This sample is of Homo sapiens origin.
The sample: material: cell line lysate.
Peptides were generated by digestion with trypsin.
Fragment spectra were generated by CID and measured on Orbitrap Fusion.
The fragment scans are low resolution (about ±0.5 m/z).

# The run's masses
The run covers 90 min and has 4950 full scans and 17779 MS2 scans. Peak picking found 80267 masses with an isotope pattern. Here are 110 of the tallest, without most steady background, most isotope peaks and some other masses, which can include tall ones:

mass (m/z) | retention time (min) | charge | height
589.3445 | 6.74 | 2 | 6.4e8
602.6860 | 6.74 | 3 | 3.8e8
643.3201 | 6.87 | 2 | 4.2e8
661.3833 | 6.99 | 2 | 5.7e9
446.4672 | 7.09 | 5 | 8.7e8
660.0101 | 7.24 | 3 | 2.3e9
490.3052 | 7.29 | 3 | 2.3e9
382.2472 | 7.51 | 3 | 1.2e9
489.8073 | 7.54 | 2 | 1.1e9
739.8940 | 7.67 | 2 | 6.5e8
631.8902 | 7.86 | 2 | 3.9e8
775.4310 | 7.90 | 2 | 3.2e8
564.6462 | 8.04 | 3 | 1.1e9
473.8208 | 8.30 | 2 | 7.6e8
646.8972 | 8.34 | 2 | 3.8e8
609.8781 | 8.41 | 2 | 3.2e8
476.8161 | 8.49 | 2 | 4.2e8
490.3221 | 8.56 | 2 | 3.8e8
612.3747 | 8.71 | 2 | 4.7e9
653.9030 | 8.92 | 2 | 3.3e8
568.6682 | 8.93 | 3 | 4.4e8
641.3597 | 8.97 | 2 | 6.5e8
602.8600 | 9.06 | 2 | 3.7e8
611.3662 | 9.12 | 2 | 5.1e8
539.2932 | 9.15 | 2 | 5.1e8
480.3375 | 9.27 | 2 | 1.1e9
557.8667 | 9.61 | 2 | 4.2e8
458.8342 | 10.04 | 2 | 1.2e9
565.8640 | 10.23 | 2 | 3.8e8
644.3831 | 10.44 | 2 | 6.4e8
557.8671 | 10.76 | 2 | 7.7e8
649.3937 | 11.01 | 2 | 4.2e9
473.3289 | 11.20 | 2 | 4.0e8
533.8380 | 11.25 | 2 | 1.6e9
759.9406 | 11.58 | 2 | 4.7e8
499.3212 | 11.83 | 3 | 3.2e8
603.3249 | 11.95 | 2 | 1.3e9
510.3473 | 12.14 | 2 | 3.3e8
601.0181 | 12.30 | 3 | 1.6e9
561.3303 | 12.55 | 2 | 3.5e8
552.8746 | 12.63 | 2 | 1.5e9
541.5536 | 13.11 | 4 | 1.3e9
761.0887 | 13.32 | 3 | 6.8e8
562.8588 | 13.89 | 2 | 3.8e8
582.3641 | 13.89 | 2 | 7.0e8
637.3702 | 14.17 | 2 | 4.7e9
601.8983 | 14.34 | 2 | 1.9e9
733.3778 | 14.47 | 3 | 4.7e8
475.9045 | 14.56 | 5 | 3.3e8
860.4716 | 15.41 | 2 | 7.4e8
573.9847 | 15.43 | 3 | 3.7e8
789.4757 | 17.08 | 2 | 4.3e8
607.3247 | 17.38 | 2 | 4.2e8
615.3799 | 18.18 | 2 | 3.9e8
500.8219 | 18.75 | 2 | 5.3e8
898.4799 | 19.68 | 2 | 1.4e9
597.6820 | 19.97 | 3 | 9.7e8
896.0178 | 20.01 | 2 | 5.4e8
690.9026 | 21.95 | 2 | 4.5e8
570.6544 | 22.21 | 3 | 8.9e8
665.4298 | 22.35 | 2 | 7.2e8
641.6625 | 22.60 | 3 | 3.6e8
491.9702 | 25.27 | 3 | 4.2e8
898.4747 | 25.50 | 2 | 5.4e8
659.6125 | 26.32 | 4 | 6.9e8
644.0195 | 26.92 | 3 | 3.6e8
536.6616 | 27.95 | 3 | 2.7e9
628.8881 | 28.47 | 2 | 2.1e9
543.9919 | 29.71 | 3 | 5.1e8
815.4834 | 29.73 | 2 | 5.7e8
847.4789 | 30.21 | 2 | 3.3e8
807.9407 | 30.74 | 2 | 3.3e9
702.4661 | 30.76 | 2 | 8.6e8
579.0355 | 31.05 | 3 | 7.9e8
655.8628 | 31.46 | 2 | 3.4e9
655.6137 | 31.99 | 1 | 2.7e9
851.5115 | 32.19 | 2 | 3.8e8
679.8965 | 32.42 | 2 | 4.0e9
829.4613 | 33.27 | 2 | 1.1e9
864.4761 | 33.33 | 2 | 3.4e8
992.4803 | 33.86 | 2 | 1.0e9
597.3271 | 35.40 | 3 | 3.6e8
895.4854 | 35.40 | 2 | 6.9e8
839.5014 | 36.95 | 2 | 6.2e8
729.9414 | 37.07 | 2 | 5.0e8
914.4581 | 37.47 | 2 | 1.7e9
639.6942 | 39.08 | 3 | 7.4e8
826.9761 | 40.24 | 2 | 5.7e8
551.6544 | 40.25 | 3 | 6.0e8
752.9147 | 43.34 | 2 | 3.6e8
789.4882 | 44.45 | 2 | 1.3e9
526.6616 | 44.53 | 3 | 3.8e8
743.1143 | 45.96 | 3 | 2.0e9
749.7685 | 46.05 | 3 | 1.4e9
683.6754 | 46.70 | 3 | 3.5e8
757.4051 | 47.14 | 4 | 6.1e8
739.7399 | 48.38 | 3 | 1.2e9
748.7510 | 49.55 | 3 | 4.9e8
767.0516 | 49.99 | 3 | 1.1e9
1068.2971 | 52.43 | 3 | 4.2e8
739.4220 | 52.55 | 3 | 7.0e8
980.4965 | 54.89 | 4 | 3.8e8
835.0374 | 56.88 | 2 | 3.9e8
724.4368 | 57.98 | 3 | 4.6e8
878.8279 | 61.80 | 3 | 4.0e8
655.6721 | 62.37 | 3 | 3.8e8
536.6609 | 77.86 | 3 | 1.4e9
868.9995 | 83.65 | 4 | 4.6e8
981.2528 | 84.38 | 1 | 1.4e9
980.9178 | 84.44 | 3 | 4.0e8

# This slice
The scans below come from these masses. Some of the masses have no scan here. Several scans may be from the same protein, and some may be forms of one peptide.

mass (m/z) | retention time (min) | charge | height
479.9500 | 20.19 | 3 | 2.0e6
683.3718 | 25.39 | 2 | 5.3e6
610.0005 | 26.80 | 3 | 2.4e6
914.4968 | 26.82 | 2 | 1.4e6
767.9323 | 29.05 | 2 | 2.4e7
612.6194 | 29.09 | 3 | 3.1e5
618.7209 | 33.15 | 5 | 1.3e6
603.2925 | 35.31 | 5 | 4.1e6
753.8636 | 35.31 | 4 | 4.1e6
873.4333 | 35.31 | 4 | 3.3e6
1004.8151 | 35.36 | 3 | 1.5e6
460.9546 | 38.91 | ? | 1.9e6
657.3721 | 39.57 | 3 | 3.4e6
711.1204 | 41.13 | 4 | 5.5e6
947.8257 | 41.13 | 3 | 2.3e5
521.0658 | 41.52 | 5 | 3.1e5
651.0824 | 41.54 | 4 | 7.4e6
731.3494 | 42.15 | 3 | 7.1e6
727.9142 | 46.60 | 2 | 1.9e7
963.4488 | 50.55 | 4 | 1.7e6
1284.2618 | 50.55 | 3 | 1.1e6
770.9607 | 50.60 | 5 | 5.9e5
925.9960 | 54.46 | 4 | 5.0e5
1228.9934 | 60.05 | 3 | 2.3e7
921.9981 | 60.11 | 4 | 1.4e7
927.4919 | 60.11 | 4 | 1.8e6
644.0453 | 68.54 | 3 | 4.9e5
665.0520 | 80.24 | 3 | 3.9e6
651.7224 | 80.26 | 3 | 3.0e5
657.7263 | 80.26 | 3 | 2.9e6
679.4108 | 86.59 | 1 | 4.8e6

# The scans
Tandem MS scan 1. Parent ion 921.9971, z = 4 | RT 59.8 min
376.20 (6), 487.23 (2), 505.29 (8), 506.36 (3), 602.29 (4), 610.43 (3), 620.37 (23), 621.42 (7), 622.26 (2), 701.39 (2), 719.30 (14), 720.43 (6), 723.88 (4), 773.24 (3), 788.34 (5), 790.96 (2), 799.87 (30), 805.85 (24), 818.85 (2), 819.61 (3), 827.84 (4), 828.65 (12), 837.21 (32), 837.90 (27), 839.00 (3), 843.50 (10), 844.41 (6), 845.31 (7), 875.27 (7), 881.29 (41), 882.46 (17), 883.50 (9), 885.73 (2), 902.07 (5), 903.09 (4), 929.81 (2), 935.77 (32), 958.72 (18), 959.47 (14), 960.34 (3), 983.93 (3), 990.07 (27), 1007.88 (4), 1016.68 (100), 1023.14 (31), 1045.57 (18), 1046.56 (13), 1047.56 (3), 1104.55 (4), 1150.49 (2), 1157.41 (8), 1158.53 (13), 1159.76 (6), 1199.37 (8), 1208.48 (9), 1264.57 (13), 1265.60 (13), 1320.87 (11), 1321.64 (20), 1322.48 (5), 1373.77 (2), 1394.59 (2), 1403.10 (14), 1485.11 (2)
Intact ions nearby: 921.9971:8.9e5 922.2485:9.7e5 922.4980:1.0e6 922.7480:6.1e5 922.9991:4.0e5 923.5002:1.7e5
Labelled peaks: y1 at 376.20, y2-H2O at 487.23, y2 at 505.29, y2 M+1 at 506.36, y3-H2O at 602.29, y3 at 620.37, y3 M+1 at 621.42, y4 at 719.30, y4 M+1 at 720.43, b9 2+ at 723.88, y5 at 882.46, y5 M+1 at 883.50, y13 2+ at 885.73, b12 2+ at 902.07, b13 2+ at 958.72, y6 at 1045.57, y6 M+1 at 1046.56, b17 2+ at 1157.41, y7 at 1158.53, b19 2+ at 1264.57, b20 2+ at 1320.87
First choice: [+229.1629]-K[+229.1629]MDLTVNGEQLDLDPGQTLIYYVDEK[+229.1629] (99%)

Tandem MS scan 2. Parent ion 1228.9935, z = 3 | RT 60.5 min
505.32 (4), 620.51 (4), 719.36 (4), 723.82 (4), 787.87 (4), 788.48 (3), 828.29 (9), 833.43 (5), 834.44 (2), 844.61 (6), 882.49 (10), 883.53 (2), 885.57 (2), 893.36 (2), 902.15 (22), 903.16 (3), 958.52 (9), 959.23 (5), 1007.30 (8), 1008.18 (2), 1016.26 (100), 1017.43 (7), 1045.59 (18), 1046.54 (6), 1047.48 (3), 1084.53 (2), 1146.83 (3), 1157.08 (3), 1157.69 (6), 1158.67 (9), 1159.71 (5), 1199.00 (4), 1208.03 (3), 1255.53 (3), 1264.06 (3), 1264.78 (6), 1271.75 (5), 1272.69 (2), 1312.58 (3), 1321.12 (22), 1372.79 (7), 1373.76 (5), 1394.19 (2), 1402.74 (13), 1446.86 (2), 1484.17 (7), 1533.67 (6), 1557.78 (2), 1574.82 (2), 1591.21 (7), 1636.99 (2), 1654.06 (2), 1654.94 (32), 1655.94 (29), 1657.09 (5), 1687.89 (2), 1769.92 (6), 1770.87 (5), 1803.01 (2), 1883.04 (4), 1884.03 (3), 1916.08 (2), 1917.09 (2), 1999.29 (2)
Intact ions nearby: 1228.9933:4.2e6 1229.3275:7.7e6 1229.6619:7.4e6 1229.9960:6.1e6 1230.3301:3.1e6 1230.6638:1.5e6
The same neutral mass as scan 1, in a different charge state. Recurring here: that scan's b20 2+, y2, y3, y4, y5, y6, y7 and y13 2+.
Labelled peaks: y2 at 505.32, y3 at 620.51, y4 at 719.36, b10 2+ at 787.87, y12 2+ at 828.29, b3 at 833.43, b3 M+1 at 834.44, b11 2+ at 844.61, y5 at 882.49, y5 M+1 at 883.53, y13 2+ at 885.57, b12 2+ at 902.15, b13 2+ at 958.52, b14 2+ at 1016.26, y6 at 1045.59, y6 M+1 at 1046.54, b6 at 1146.83, b17 2+ at 1157.08, y7 at 1158.67, y7 M+1 at 1159.71, y8 at 1271.75, y8 M+1 at 1272.69, b20 2+ at 1321.12, y9 at 1372.79, y9 M+1 at 1373.76, b21 2+ at 1402.74, b9 at 1446.86, b10 at 1574.82, y12 at 1654.94, y12 M+1 at 1655.94, b11 at 1687.89, y13 at 1769.92, y13 M+1 at 1770.87, b12 at 1803.01, y14 at 1883.04, y14 M+1 at 1884.03, b13 at 1916.08, b13 M+1 at 1917.09
First choice: [+229.1629]-K[+229.1629]MDLTVNGEQLDLDPGQTLIYYVDEK[+229.1629] (99%)

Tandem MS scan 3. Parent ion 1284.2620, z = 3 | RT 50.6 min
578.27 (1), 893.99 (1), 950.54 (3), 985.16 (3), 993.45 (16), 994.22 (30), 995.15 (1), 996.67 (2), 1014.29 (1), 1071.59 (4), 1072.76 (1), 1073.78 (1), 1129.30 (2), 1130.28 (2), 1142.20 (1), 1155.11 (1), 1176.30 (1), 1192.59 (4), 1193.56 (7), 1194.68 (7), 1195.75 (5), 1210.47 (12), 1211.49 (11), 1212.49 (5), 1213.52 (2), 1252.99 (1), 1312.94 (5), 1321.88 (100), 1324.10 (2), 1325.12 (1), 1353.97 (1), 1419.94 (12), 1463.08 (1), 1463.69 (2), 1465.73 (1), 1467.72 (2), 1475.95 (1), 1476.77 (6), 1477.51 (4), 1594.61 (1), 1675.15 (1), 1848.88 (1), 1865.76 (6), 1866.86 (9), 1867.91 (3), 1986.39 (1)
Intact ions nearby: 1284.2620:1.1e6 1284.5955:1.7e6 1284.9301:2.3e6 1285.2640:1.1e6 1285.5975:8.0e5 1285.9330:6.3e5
Labelled peaks: y7 at 950.54, y17 2+ at 993.45, y19 2+ at 1071.59, b10-H2O at 1192.59, b10 at 1210.47, b10 M+1 at 1211.49, b14 at 1594.61, b17 at 1865.76
First choice: C[+57.0215]WSSDTYNPVPGVMDGVPSANNYQGGFGTTLMAK[+229.1629] (90%)

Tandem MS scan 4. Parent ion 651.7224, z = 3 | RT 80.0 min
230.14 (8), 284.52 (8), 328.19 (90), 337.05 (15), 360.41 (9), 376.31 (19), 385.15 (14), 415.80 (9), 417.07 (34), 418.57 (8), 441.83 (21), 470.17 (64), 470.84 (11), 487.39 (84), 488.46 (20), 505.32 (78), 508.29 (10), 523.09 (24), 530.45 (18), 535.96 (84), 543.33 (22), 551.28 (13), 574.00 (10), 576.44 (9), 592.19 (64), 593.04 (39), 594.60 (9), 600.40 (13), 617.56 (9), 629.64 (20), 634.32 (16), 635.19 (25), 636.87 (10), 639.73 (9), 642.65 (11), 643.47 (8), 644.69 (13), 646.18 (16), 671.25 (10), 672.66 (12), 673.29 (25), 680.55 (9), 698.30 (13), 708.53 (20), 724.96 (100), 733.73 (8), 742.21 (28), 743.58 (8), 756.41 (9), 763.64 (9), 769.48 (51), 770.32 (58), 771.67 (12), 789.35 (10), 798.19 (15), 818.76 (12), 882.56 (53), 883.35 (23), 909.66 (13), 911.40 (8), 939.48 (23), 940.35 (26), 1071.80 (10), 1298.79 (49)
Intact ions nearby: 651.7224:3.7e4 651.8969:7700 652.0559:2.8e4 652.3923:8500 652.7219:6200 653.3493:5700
Labelled peaks: none made
First choice: unknown

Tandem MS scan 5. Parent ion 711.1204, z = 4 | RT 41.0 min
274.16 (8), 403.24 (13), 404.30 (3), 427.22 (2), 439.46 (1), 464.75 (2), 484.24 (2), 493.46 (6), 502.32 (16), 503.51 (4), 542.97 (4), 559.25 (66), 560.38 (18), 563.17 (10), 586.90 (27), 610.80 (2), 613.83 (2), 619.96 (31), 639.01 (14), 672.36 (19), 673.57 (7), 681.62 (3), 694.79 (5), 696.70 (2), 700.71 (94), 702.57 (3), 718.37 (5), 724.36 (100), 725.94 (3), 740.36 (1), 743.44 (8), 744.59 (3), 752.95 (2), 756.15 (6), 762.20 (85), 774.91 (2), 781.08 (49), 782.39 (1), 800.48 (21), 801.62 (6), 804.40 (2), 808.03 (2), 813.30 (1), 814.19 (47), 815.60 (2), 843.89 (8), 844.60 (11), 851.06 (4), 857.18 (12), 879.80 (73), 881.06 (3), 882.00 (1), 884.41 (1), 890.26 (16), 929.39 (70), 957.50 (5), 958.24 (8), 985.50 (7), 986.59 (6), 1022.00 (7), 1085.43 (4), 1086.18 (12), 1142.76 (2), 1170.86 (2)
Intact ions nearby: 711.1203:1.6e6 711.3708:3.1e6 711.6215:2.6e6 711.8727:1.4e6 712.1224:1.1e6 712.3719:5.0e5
Labelled peaks: y2 at 274.16, y3 at 403.24, y3 M+1 at 404.30, y10 2+ at 493.46, y4 at 502.32, y4 M+1 at 503.51, y11 2+ at 542.97, y5 at 559.25, y5 M+1 at 560.38, y6 at 672.36, y7 at 743.44, y7 M+1 at 744.59, b11 2+ at 762.20, y8 at 800.48, y8 M+1 at 801.62, b12 2+ at 843.89, b13 2+ at 879.80, b14 2+ at 929.39, y10 at 985.50, b16 2+ at 1022.00, b18 2+ at 1085.43
First choice: [+229.1629]-VGQILHPEEC[+57.0215]MYAVGQGALGVEVR (99%)

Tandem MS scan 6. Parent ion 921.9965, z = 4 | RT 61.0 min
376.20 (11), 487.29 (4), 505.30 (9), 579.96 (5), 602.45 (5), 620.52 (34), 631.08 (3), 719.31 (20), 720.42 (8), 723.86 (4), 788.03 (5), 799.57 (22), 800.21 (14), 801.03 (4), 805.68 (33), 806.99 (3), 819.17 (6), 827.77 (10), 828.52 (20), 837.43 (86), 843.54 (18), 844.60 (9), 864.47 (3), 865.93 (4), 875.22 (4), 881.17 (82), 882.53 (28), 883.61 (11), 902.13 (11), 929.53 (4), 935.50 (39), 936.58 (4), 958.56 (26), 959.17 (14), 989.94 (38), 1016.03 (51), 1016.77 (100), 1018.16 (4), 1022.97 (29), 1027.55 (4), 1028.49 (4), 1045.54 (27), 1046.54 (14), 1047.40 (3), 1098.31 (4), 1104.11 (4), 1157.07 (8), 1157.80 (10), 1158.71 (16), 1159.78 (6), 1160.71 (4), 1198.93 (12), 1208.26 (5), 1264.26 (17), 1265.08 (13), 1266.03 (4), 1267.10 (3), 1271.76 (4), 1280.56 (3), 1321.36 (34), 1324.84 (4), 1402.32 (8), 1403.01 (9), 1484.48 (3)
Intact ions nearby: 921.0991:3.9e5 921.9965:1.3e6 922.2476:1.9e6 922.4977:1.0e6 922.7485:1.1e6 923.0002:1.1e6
Same neutral mass as scan 2, at another charge. Shared peaks include scan 2's b21 2+, y2, y3, y4, y5, y6, y7 and y8.
Labelled peaks: y1 at 376.20, y2-H2O at 487.29, y2 at 505.30, y7 2+ at 579.96, y3-H2O at 602.45, y3 at 620.52, b7 2+ at 631.08, y4 at 719.31, y4 M+1 at 720.42, b9 2+ at 723.86, b10 2+ at 788.03, a3 at 805.68, y5-H2O at 864.47, y5 at 882.53, y5 M+1 at 883.61, b12 2+ at 902.13, b4-NH3 at 929.53, b13 2+ at 958.56, b14 2+ at 1016.03, y6-H2O at 1027.55, y6-NH3 at 1028.49, y6 at 1045.54, y6 M+1 at 1046.54, b17 2+ at 1157.07, y7 at 1158.71, y7 M+1 at 1159.78, b18-H2O 2+ at 1198.93, b19 2+ at 1264.26, y8 at 1271.76, b21 2+ at 1402.32, y24 2+ at 1484.48
First choice: [+229.1629]-K[+229.1629]MDLTVNGEQLDLDPGQTLIYYVDEK[+229.1629] (99%)

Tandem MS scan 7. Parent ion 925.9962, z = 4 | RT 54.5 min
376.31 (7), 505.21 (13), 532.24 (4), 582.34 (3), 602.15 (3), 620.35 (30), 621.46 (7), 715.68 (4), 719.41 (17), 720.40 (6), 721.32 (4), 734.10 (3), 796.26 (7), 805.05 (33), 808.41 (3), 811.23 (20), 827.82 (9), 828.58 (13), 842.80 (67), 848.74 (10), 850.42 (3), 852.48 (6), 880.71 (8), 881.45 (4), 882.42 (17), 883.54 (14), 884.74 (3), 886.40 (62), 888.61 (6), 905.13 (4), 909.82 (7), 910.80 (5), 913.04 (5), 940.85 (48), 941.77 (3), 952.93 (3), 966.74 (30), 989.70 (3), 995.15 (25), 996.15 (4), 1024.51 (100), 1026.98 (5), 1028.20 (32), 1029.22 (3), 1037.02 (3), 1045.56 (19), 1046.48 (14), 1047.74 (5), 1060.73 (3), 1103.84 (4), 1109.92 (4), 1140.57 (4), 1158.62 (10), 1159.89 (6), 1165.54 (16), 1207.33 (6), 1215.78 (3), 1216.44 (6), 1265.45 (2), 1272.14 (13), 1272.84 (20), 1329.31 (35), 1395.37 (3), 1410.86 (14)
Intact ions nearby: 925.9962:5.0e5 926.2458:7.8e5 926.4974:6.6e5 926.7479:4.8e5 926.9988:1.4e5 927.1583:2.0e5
Relative to scan 1, this peptide measures about 16.00 Da heavier. The peaks in common include scan 1's y1, y2, y3, y4, y5, y6 and y7. Shifted by that mass, divided by the ion's charge: scan 1's b13 2+ to 966.74, b17 2+ to 1165.54, b19 2+ to 1272.14.
Labelled peaks: y1 at 376.31, y2 at 505.21, y3 at 620.35, y3 M+1 at 621.46, y4 at 719.41, y4 M+1 at 720.40, y12 2+ at 827.82, b11 2+ at 852.48, y5 at 882.42, b13 2+ at 966.74, b14 2+ at 1024.51, y6 at 1045.56, y6 M+1 at 1046.48, y7-H2O at 1140.57, y7 at 1158.62, b17 2+ at 1165.54, b18 2+ at 1215.78, b19 2+ at 1272.14
First choice: [+229.1629]-K[+229.1629]M[+15.9949]DLTVNGEQLDLDPGQTLIYYVDEK[+229.1629] (99%)

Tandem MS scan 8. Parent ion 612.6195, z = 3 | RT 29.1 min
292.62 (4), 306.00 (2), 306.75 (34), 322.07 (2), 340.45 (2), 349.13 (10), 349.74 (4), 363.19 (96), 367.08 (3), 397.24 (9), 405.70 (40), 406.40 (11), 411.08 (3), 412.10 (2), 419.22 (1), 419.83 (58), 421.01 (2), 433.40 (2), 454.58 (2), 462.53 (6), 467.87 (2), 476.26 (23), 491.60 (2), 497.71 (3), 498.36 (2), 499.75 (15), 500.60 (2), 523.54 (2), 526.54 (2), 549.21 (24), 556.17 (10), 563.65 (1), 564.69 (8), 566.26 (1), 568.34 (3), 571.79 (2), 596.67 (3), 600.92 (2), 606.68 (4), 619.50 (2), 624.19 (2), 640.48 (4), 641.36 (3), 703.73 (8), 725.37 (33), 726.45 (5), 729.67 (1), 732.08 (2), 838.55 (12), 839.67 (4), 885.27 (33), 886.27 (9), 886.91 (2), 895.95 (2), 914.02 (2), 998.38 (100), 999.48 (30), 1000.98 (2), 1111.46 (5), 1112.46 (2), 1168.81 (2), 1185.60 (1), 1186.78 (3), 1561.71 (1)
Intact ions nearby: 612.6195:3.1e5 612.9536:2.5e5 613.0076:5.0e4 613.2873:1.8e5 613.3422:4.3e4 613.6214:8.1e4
Labelled peaks: none made
First choice: no reliable match

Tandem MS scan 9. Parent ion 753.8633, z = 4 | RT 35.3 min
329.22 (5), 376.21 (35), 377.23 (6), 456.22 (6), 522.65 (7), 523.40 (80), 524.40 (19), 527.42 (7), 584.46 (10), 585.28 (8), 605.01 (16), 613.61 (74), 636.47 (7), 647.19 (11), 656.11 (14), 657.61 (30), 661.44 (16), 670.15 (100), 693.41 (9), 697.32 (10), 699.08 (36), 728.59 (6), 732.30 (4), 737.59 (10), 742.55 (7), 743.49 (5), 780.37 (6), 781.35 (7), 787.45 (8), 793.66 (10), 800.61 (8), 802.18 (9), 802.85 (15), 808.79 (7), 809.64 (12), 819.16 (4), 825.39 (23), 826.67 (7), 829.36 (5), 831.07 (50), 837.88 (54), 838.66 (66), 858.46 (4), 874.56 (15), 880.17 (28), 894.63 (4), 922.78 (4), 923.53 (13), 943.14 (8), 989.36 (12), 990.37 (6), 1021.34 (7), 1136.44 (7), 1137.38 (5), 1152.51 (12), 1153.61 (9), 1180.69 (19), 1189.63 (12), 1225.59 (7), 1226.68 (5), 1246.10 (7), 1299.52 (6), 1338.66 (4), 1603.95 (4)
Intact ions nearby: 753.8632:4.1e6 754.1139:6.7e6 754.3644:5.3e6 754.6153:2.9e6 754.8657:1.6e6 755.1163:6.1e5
Labelled peaks: y1 at 376.21, y1 M+1 at 377.23, b2 at 456.22, y2 at 523.40, y2 M+1 at 524.40, b4 at 584.46, b10 2+ at 613.61, y3 at 636.47, b11 2+ at 670.15, y4 at 693.41, b5 at 697.32, y10 2+ at 699.08, b12-H2O 2+ at 742.55, y5 at 780.37, b13 2+ at 808.79, b6 at 825.39, y12 2+ at 837.88, y13 2+ at 894.63, y14 2+ at 922.78, b10 at 1225.59, b10 M+1 at 1226.68, y9 at 1299.52, b11 at 1338.66
First choice: [+229.1629]-PEGALQNNDGLYDPDC[+57.0215]DESGLFK[+229.1629] (99%)

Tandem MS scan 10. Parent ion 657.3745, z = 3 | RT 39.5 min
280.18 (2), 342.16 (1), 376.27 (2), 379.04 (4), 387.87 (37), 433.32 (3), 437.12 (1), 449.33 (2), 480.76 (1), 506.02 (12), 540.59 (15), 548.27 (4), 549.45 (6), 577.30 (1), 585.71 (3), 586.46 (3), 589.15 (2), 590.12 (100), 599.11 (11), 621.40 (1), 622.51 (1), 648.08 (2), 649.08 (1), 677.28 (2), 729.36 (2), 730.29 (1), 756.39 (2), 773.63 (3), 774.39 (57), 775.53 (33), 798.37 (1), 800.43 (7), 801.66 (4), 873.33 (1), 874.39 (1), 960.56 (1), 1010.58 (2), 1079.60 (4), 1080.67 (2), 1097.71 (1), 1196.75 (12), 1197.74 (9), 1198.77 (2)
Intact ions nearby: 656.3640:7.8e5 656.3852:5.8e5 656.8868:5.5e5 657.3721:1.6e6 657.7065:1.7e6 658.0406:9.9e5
Labelled peaks: y5 2+ at 387.87, y2 at 433.32, b7 2+ at 506.02, b8-H2O 2+ at 540.59, y3 at 548.27, b8 2+ at 549.45, y9 2+ at 585.71, b9-H2O 2+ at 590.12, b9 2+ at 599.11, b4 at 729.36, b4 M+1 at 730.29, y5-H2O at 756.39, y5 at 774.39, y5 M+1 at 775.53, b5 at 800.43, b7 at 1010.58, b8-H2O at 1079.60, b8-H2O M+1 at 1080.67, b9 at 1196.75, b9 M+1 at 1197.74
First choice: [+229.1629]-DWVVAPISVPEN[+0.9840]GK[+229.1629] (98%)

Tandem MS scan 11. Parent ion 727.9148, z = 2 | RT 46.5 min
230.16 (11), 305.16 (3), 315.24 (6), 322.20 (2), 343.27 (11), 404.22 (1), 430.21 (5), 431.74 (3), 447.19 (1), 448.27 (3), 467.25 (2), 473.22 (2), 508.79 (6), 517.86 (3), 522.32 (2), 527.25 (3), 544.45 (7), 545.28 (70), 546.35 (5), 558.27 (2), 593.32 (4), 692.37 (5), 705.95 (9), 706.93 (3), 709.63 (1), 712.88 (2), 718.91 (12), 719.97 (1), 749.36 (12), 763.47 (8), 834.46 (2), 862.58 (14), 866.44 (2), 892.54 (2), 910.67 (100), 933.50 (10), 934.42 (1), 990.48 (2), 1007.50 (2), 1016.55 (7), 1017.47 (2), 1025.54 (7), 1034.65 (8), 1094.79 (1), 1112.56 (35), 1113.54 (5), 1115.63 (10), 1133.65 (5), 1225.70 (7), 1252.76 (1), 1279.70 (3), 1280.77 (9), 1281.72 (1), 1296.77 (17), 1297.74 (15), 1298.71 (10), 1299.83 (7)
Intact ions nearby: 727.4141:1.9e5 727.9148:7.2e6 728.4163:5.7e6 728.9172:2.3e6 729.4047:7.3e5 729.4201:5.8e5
Labelled peaks: y2-NH3 at 305.16, a1 at 315.24, y2 at 322.20, b1 at 343.27, y3-NH3 at 404.22, b2 at 430.21, y4 at 522.32, b3-H2O at 527.25, b3 at 545.28, b3 M+1 at 546.35, y5 at 593.32, b4 at 692.37, precursor-H2O 2+ at 718.91, b5 at 749.36, y7 at 763.47, a6 at 834.46, b6 at 862.58, y8-H2O at 892.54, y8 at 910.67, b7 at 933.50, b7 M+1 at 934.42, y9-H2O at 1007.50, b8-H2O at 1016.55, b8-H2O M+1 at 1017.47, y9 at 1025.54, b8 at 1034.65, y10 at 1112.56, y10 M+1 at 1113.54, b9-H2O at 1115.63, b9 at 1133.65, b10 at 1280.77, b10 M+1 at 1281.72
First choice: [+229.1629]-ISDFGLATVFR (99%)

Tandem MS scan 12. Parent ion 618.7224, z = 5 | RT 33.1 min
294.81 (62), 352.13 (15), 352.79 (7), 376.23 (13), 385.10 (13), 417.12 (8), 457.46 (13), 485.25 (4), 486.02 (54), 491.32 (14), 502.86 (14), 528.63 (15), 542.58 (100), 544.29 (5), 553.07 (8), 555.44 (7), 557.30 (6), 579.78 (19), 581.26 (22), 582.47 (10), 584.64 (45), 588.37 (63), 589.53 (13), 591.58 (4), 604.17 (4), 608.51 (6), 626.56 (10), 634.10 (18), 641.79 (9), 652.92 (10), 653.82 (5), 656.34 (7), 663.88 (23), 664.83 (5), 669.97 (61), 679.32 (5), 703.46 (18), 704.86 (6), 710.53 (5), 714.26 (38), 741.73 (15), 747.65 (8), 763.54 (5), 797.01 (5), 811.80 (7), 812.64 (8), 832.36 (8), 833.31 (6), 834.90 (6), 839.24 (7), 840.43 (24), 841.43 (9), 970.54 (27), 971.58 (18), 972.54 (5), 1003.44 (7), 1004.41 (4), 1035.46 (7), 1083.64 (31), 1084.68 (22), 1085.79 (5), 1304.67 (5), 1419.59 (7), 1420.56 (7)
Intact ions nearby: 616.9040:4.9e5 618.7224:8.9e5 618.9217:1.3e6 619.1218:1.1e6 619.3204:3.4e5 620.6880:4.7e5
Labelled peaks: y3 2+ at 294.81, y4 2+ at 352.13, y1 at 376.23, b6 2+ at 457.46, b7 2+ at 486.02, y2 at 491.32, y7 2+ at 502.86, b8 2+ at 542.58, b3 at 557.30, y8 2+ at 584.64, y3 at 588.37, y3 M+1 at 589.53, y9 2+ at 634.10, b4 at 656.34, b11 2+ at 669.97, y4 at 703.46, y10 2+ at 714.26, y11 2+ at 763.54, y12 2+ at 811.80, y5 at 832.36, b7 at 970.54, b7 M+1 at 971.58, b8 at 1083.64, b8 M+1 at 1084.68
First choice: [+229.1629]-VVEVQEGIPTGEPVC[+57.0215]VYTAEDPDK[+229.1629] (99%)

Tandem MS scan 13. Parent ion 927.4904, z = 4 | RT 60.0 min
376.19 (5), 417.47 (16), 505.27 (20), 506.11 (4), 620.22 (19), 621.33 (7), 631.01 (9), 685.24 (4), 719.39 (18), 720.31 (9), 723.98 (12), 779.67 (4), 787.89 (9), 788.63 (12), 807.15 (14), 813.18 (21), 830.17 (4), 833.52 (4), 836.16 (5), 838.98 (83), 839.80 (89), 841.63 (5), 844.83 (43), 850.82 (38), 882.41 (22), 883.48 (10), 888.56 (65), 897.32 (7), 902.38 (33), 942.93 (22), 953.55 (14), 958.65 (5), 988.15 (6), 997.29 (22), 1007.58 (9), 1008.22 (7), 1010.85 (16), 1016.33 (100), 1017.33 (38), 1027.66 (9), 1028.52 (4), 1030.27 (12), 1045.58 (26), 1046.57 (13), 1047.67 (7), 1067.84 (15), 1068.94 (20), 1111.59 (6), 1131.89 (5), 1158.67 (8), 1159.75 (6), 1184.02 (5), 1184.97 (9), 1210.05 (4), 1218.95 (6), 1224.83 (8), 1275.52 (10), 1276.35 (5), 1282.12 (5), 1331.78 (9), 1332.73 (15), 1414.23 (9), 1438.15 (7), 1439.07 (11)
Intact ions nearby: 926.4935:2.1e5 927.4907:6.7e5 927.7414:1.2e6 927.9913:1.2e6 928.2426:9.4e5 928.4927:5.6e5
Labelled peaks: none made
First choice: unknown

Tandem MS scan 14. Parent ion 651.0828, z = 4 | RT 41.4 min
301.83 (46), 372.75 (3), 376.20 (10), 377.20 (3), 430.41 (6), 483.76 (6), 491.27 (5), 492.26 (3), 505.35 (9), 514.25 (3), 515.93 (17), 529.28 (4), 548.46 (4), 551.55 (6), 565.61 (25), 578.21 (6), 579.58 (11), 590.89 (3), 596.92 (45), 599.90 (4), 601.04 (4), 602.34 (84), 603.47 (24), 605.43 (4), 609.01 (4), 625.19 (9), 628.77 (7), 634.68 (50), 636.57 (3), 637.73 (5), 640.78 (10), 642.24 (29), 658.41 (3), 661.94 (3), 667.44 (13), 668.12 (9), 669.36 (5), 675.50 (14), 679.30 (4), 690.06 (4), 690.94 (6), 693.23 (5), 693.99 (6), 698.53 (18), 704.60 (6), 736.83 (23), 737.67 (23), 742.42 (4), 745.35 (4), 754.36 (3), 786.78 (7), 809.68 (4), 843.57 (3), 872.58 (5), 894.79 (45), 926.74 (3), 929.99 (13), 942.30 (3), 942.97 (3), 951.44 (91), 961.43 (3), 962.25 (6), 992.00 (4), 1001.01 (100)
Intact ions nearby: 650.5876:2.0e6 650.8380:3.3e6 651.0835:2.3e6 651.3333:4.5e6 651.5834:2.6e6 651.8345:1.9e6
Labelled peaks: y3 2+ at 301.83, y1 at 376.20, y2 at 505.35, b2 at 514.25, b7 2+ at 515.93, b8 2+ at 565.61, y3 at 602.34, y3 M+1 at 603.47, y11 2+ at 736.83, y13 2+ at 843.57, b14 2+ at 894.79, y6 at 951.44
First choice: [+229.1629]-FHMVDGNVSGEFTDLVPEK[+229.1629], carrying a sodium ion in place of a proton (+21.982 Da) at an undetermined site (90%)

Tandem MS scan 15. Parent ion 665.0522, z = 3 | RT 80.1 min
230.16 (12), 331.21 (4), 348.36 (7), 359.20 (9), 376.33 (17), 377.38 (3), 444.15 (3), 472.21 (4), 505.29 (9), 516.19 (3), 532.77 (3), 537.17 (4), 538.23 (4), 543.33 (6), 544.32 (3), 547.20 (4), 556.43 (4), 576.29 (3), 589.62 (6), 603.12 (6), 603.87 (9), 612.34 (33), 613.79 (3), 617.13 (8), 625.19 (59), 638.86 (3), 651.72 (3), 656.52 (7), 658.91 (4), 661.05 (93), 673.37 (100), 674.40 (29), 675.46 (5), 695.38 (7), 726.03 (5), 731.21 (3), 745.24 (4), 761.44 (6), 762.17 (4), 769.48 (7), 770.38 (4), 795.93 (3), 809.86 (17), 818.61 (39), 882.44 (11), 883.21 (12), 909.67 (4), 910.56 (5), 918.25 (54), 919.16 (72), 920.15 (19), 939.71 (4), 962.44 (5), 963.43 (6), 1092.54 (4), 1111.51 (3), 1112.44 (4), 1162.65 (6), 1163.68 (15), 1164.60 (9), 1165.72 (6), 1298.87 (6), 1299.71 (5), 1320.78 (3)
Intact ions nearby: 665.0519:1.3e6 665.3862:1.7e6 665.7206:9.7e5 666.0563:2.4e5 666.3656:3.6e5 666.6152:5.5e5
Labelled peaks: none made
First choice: none found

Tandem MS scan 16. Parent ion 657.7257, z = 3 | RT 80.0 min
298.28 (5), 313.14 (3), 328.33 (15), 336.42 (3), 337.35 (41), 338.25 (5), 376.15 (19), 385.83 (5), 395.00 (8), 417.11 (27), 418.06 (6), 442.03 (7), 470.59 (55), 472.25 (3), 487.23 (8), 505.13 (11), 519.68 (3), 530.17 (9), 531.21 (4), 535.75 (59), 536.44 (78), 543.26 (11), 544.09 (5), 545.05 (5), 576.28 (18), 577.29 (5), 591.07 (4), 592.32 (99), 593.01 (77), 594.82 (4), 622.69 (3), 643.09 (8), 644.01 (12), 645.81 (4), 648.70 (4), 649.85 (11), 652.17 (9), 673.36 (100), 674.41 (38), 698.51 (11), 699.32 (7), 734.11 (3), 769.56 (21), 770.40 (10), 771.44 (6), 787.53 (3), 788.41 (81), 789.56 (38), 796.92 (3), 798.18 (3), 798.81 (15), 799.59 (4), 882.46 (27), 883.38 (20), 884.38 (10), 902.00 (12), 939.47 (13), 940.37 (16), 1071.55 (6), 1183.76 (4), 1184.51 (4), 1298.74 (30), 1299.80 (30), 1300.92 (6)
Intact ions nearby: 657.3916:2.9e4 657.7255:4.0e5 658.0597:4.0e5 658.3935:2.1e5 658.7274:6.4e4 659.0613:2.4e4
Labelled peaks: y4 2+ at 337.35, y1 at 376.15, b7 2+ at 470.59, b2 at 472.25, y2-H2O at 487.23, y2 at 505.13, b8 2+ at 535.75, b3 at 543.26, b3 M+1 at 544.09, y3 at 576.28, y3 M+1 at 577.29, b9 2+ at 592.32, y4 at 673.36, y4 M+1 at 674.41, b11 2+ at 698.51, b12 2+ at 734.11, b5 at 769.56, b5 M+1 at 770.40, y5 at 788.41, y5 M+1 at 789.56, b6 at 882.46, b7 at 939.47, y8-H2O at 1071.55, b9 at 1183.76, b10 at 1298.74, b10 M+1 at 1299.80
First choice: [+229.1629]-ELAILLGMLDPAEK[+229.1629] (99%)

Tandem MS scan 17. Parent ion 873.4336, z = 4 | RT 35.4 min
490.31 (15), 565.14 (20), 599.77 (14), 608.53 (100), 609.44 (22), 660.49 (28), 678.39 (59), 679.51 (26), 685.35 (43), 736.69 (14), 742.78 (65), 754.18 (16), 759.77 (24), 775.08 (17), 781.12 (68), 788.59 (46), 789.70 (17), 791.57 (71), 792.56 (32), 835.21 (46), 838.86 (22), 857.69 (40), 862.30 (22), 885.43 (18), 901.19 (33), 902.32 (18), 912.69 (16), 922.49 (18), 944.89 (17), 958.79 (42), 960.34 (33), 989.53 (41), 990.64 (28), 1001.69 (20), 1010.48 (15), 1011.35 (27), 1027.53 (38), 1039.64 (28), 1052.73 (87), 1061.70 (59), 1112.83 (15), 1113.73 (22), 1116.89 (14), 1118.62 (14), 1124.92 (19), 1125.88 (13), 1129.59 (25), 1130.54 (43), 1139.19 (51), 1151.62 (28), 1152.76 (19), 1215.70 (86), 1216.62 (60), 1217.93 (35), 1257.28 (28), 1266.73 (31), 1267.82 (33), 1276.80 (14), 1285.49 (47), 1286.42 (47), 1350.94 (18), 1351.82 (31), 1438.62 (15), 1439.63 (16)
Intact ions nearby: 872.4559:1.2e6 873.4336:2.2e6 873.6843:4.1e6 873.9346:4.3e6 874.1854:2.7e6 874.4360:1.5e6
Labelled peaks: y4 at 490.31, y11 2+ at 608.53, y6 at 660.49, b4 at 678.39, b4 M+1 at 679.51, y18 3+ at 685.35, y20 3+ at 742.78, b19 3+ at 759.77, y21 3+ at 781.12, y7 at 788.59, y7 M+1 at 789.70, b5 at 791.57, b5 M+1 at 792.56, b14 2+ at 862.30, y16 2+ or y8-NH3 at 885.43, y25 3+ at 901.19, b15 2+ at 912.69, b6 at 922.49, y17 2+ at 958.79, y9 at 989.53, y9 M+1 at 990.64, y10 at 1118.62, b19-H2O 2+ at 1129.59, b9 at 1151.62, b9 M+1 at 1152.76, y11 at 1215.70, y11 M+1 at 1216.62, b10 at 1266.73, y24 2+ at 1285.49, y25 2+ at 1350.94, b12 at 1438.62, b12 M+1 at 1439.63
First choice: [+229.1629]-ATYLIMGGDDGDHFTITTHPESNQGILTTR (99%)

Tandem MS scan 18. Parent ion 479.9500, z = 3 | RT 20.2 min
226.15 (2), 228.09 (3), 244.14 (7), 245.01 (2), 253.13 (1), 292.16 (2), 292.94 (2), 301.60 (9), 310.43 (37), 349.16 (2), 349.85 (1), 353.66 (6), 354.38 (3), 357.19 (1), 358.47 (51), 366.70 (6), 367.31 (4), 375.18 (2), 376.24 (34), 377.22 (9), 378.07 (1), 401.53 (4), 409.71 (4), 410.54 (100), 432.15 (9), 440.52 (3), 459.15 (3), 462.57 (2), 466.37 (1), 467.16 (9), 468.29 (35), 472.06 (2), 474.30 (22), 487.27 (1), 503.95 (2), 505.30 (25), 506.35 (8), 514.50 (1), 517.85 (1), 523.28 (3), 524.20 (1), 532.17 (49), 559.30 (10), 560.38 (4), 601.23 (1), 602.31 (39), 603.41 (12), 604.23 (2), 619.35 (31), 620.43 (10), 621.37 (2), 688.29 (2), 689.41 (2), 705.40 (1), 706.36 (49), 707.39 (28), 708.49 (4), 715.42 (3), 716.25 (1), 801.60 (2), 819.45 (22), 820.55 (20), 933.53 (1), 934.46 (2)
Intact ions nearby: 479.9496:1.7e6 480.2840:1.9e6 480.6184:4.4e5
Labelled peaks: b4 2+ at 375.18, y1 at 376.24, y1 M+1 at 377.22, y5 2+ at 409.71, b5 2+ at 432.15, y6 2+ or b6 2+ at 467.16, precursor-H2O 3+ at 474.30, y2 at 505.30, b7 2+ at 532.17, y3-NH3 at 559.30, y3-NH3 M+1 at 560.38, b3-H2O at 602.31, b3-H2O M+1 at 603.41
First choice: [+229.1629]-YLNELAEK[+229.1629] (95%)

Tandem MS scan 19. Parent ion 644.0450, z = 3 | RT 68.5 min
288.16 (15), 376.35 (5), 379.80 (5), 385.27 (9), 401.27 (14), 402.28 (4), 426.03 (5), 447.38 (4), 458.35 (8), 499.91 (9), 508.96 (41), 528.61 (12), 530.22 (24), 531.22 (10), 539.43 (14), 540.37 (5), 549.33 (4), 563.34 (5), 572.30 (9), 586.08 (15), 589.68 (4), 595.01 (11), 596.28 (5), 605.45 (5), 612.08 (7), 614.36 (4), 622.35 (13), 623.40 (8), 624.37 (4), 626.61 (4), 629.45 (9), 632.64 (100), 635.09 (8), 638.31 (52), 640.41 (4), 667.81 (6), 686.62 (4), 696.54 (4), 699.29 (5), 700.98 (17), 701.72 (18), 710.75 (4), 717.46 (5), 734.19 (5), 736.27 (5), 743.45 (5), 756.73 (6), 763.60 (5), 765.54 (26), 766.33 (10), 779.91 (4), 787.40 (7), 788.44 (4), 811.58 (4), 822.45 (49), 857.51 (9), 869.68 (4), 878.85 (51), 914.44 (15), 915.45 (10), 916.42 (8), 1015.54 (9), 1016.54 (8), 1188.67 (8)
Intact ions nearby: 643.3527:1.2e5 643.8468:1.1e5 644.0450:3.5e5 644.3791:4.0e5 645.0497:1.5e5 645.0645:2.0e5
Labelled peaks: y2 at 288.16, y3 at 401.27, y3 M+1 at 402.28, b7-H2O 2+ or y9-NH3 2+ at 499.91, b7 2+ at 508.96, y4 at 530.22, y4 M+1 at 531.22, b3 at 539.43, b3 M+1 at 540.37, y10 2+ at 572.30, b9 2+ at 595.01, b4-H2O at 622.35, precursor-H2O 3+ at 638.31, b4 at 640.41, y12 2+ at 696.54, b11 2+ at 700.98, b12 2+ at 765.54, b5 at 787.40, b5 M+1 at 788.44, b13 2+ at 822.45, y7 at 857.51, b14 2+ at 878.85, y8 at 914.44, y9 at 1015.54, b9 at 1188.67
First choice: [+229.1629]-PVLTFQTGDVLELLR (99%)

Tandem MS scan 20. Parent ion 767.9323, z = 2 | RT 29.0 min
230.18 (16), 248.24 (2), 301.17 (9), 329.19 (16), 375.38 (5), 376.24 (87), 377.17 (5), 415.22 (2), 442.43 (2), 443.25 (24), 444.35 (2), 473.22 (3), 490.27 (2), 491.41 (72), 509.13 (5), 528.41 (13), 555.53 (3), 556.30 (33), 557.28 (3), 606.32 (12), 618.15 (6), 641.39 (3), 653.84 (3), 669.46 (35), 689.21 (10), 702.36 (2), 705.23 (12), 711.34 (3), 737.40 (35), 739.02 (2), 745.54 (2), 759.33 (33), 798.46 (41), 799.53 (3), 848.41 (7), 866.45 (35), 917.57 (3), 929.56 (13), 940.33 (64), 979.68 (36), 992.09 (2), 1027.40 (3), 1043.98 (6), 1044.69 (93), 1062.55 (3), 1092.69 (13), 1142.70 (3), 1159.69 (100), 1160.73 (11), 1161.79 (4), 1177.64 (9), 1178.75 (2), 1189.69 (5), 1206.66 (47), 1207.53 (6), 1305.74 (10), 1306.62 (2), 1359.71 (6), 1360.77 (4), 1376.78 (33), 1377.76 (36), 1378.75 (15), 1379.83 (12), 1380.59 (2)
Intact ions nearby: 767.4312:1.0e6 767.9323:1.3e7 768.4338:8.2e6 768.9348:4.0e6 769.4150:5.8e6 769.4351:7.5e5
Labelled peaks: a1 at 301.17, b1 at 329.19, y1 at 376.24, y1 M+1 at 377.17, a2 at 415.22, b2 at 443.25, b2 M+1 at 444.35, y2-H2O at 473.22, y2 at 491.41, a3 at 528.41, b3 at 556.30, b3 M+1 at 557.28, y3 at 606.32, a4 at 641.39, b4 at 669.46, y4 at 737.40, precursor-H2O 2+ at 759.33, b5 at 798.46, b5 M+1 at 799.53, y5-H2O at 848.41, y5 at 866.45, b6 at 929.56, y6 at 979.68, b7 at 1044.69, y7 at 1092.69, b8-NH3 at 1142.70, b8 at 1159.69, b8 M+1 at 1160.73, y8-NH3 at 1189.69, y8 at 1206.66, y8 M+1 at 1207.53
First choice: [+229.1629]-VNLLEMDDK[+229.1629] (99%)

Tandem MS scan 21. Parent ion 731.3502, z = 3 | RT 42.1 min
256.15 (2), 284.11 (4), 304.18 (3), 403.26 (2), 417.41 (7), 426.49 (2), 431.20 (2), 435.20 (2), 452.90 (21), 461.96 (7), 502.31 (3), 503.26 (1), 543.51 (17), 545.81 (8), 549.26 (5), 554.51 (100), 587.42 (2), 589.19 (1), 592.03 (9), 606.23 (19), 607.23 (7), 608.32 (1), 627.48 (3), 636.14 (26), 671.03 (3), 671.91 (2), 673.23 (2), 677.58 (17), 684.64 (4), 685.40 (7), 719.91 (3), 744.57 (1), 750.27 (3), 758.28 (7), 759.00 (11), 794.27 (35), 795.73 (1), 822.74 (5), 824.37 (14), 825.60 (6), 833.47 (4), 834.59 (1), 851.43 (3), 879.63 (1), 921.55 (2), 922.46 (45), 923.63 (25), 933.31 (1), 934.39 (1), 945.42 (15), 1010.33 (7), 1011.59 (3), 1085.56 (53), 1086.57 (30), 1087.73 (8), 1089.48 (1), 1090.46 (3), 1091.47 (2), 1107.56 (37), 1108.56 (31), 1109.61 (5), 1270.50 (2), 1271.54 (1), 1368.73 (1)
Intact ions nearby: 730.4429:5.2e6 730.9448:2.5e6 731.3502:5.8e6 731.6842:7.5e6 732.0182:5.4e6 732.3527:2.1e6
Labelled peaks: y2 at 304.18, y3 at 435.20, b7 2+ at 543.51, y4 at 549.26, y9 2+ at 554.51, b8 2+ at 592.03, y5 at 606.23, y5 M+1 at 607.23, y10 2+ at 636.14, b4 at 750.27, b10 2+ at 758.28, b11 2+ at 794.27, y7 at 824.37, b5-H2O at 833.47, b5-H2O M+1 at 834.59, b5 at 851.43, b6 at 922.46, b6 M+1 at 923.63, b14 2+ at 945.42, y8 at 1010.33, b7 at 1085.56, b7 M+1 at 1086.57, y9-NH3 at 1090.46, y9-NH3 M+1 at 1091.47, y9 at 1107.56, y9 M+1 at 1108.56, b9 at 1368.73
First choice: [+229.1629]-EIDYTAYPWFAGNMER (99%)

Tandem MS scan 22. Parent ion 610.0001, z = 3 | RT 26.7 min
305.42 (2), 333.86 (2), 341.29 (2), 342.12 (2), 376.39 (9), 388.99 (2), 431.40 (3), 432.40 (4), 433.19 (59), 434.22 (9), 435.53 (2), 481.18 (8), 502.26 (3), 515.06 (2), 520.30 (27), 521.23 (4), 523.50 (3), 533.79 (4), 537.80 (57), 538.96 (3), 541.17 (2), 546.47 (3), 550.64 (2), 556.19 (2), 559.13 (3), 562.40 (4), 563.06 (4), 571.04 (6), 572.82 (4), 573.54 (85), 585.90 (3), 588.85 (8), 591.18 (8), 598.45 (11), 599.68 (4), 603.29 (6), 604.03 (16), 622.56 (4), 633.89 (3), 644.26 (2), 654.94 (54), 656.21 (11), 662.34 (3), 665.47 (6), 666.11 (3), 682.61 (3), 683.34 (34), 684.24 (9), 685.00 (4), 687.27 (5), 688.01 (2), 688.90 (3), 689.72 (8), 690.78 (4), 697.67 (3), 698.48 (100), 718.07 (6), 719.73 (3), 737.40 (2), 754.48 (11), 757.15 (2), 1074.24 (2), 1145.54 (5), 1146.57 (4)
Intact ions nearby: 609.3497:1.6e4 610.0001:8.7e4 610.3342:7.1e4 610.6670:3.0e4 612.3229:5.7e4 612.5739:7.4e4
Labelled peaks: y1 at 376.39, y2 at 433.19, y3-H2O at 502.26, y3 at 520.30, y3 M+1 at 521.23, b7 2+ at 537.80, b8 2+ at 573.54, precursor-H2O 3+ at 604.03, b9 2+ at 654.94, y4 at 683.34, y4 M+1 at 684.24, b4 at 687.27, b10-H2O 2+ or b10-NH3 2+ at 689.72, b10 2+ at 698.48, y5-NH3 at 737.40, y5 at 754.48, b8 at 1145.54, b8 M+1 at 1146.57
First choice: [+229.1629]-NLMVC[+57.0215]NLAYSGK[+229.1629] (99%)

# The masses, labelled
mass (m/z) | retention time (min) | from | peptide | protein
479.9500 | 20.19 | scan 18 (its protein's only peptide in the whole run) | [+229.1629]-YLNELAEK[+229.1629] | CPLANE1 (rests on one peptide)
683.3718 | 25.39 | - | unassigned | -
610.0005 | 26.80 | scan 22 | [+229.1629]-NLMVC[+57.0215]NLAYSGK[+229.1629] | PSMD10
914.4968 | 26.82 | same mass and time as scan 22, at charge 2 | [+229.1629]-NLMVC[+57.0215]NLAYSGK[+229.1629] | PSMD10
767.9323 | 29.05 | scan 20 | [+229.1629]-VNLLEMDDK[+229.1629] | CHEK1
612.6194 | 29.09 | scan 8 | unassigned | -
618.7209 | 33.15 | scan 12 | [+229.1629]-VVEVQEGIPTGEPVC[+57.0215]VYTAEDPDK[+229.1629] | CDH3
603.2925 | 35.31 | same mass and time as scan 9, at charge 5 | [+229.1629]-PEGALQNNDGLYDPDC[+57.0215]DESGLFK[+229.1629] | EPCAM
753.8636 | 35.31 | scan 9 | [+229.1629]-PEGALQNNDGLYDPDC[+57.0215]DESGLFK[+229.1629] | EPCAM
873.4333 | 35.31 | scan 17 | [+229.1629]-ATYLIMGGDDGDHFTITTHPESNQGILTTR | CDH3
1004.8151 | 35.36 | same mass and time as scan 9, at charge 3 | [+229.1629]-PEGALQNNDGLYDPDC[+57.0215]DESGLFK[+229.1629] | EPCAM
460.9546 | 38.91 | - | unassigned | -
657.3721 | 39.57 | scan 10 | [+229.1629]-DWVVAPISVPEN[+0.9840]GK[+229.1629] | CDH3
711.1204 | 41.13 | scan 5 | [+229.1629]-VGQILHPEEC[+57.0215]MYAVGQGALGVEVR | HMBS
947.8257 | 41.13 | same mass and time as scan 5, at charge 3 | [+229.1629]-VGQILHPEEC[+57.0215]MYAVGQGALGVEVR | HMBS
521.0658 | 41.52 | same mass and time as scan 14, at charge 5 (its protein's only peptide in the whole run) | [+229.1629]-FHMVDGNVSGEFTDLVPEK[+229.1629] with a sodium ion in place of a proton (+21.982 Da) (unlocalised) | AHSA1 (rests on one peptide)
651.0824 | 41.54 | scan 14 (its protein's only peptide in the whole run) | [+229.1629]-FHMVDGNVSGEFTDLVPEK[+229.1629] with a sodium ion in place of a proton (+21.982 Da); the site is not settled | AHSA1 (rests on one peptide)
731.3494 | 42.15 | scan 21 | [+229.1629]-EIDYTAYPWFAGNMER | VAV2
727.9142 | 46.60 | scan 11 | [+229.1629]-ISDFGLATVFR | CHEK1
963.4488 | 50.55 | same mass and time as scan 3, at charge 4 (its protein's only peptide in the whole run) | C[+57.0215]WSSDTYNPVPGVMDGVPSANNYQGGFGTTLMAK[+229.1629] | HIBADH (rests on one peptide)
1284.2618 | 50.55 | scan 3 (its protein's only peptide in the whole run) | C[+57.0215]WSSDTYNPVPGVMDGVPSANNYQGGFGTTLMAK[+229.1629] | HIBADH (rests on one peptide)
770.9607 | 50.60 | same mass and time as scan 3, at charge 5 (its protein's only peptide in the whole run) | C[+57.0215]WSSDTYNPVPGVMDGVPSANNYQGGFGTTLMAK[+229.1629] | HIBADH (rests on one peptide)
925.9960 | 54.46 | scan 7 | [+229.1629]-K[+229.1629]M[+15.9949]DLTVNGEQLDLDPGQTLIYYVDEK[+229.1629] | EPCAM
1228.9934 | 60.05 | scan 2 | [+229.1629]-K[+229.1629]MDLTVNGEQLDLDPGQTLIYYVDEK[+229.1629] | EPCAM
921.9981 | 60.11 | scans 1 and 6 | [+229.1629]-K[+229.1629]MDLTVNGEQLDLDPGQTLIYYVDEK[+229.1629] | EPCAM
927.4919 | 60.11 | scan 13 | unassigned | -
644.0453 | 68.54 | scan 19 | [+229.1629]-PVLTFQTGDVLELLR | VAV2
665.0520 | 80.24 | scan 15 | unassigned | -
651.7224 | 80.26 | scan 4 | unassigned | -
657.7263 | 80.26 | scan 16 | [+229.1629]-ELAILLGMLDPAEK[+229.1629] | PRDX6
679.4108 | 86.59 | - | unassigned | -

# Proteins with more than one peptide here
- Scans 1, 2, 6, 7 and 9: 2 peptides of Epithelial cell adhesion molecule (EPCAM, P16422). These scans cover residues 84-106 and 230-255 of its 314 residues.
- Scans 10, 12 and 17: 3 peptides of Cadherin-3 (CDH3, P22223). These scans cover residues 108-121, 364-393 and 446-469 of its 829 residues.
- Scans 11 and 20: 2 peptides of Serine/threonine-protein kinase Chk1 (CHEK1, O14757). These scans cover residues 146-156 and 428-436 of its 476 residues.
- Scans 19 and 21: 2 peptides of Guanine nucleotide exchange factor VAV2 (VAV2, P52735). These scans cover residues 607-621 and 665-680 of its 878 residues.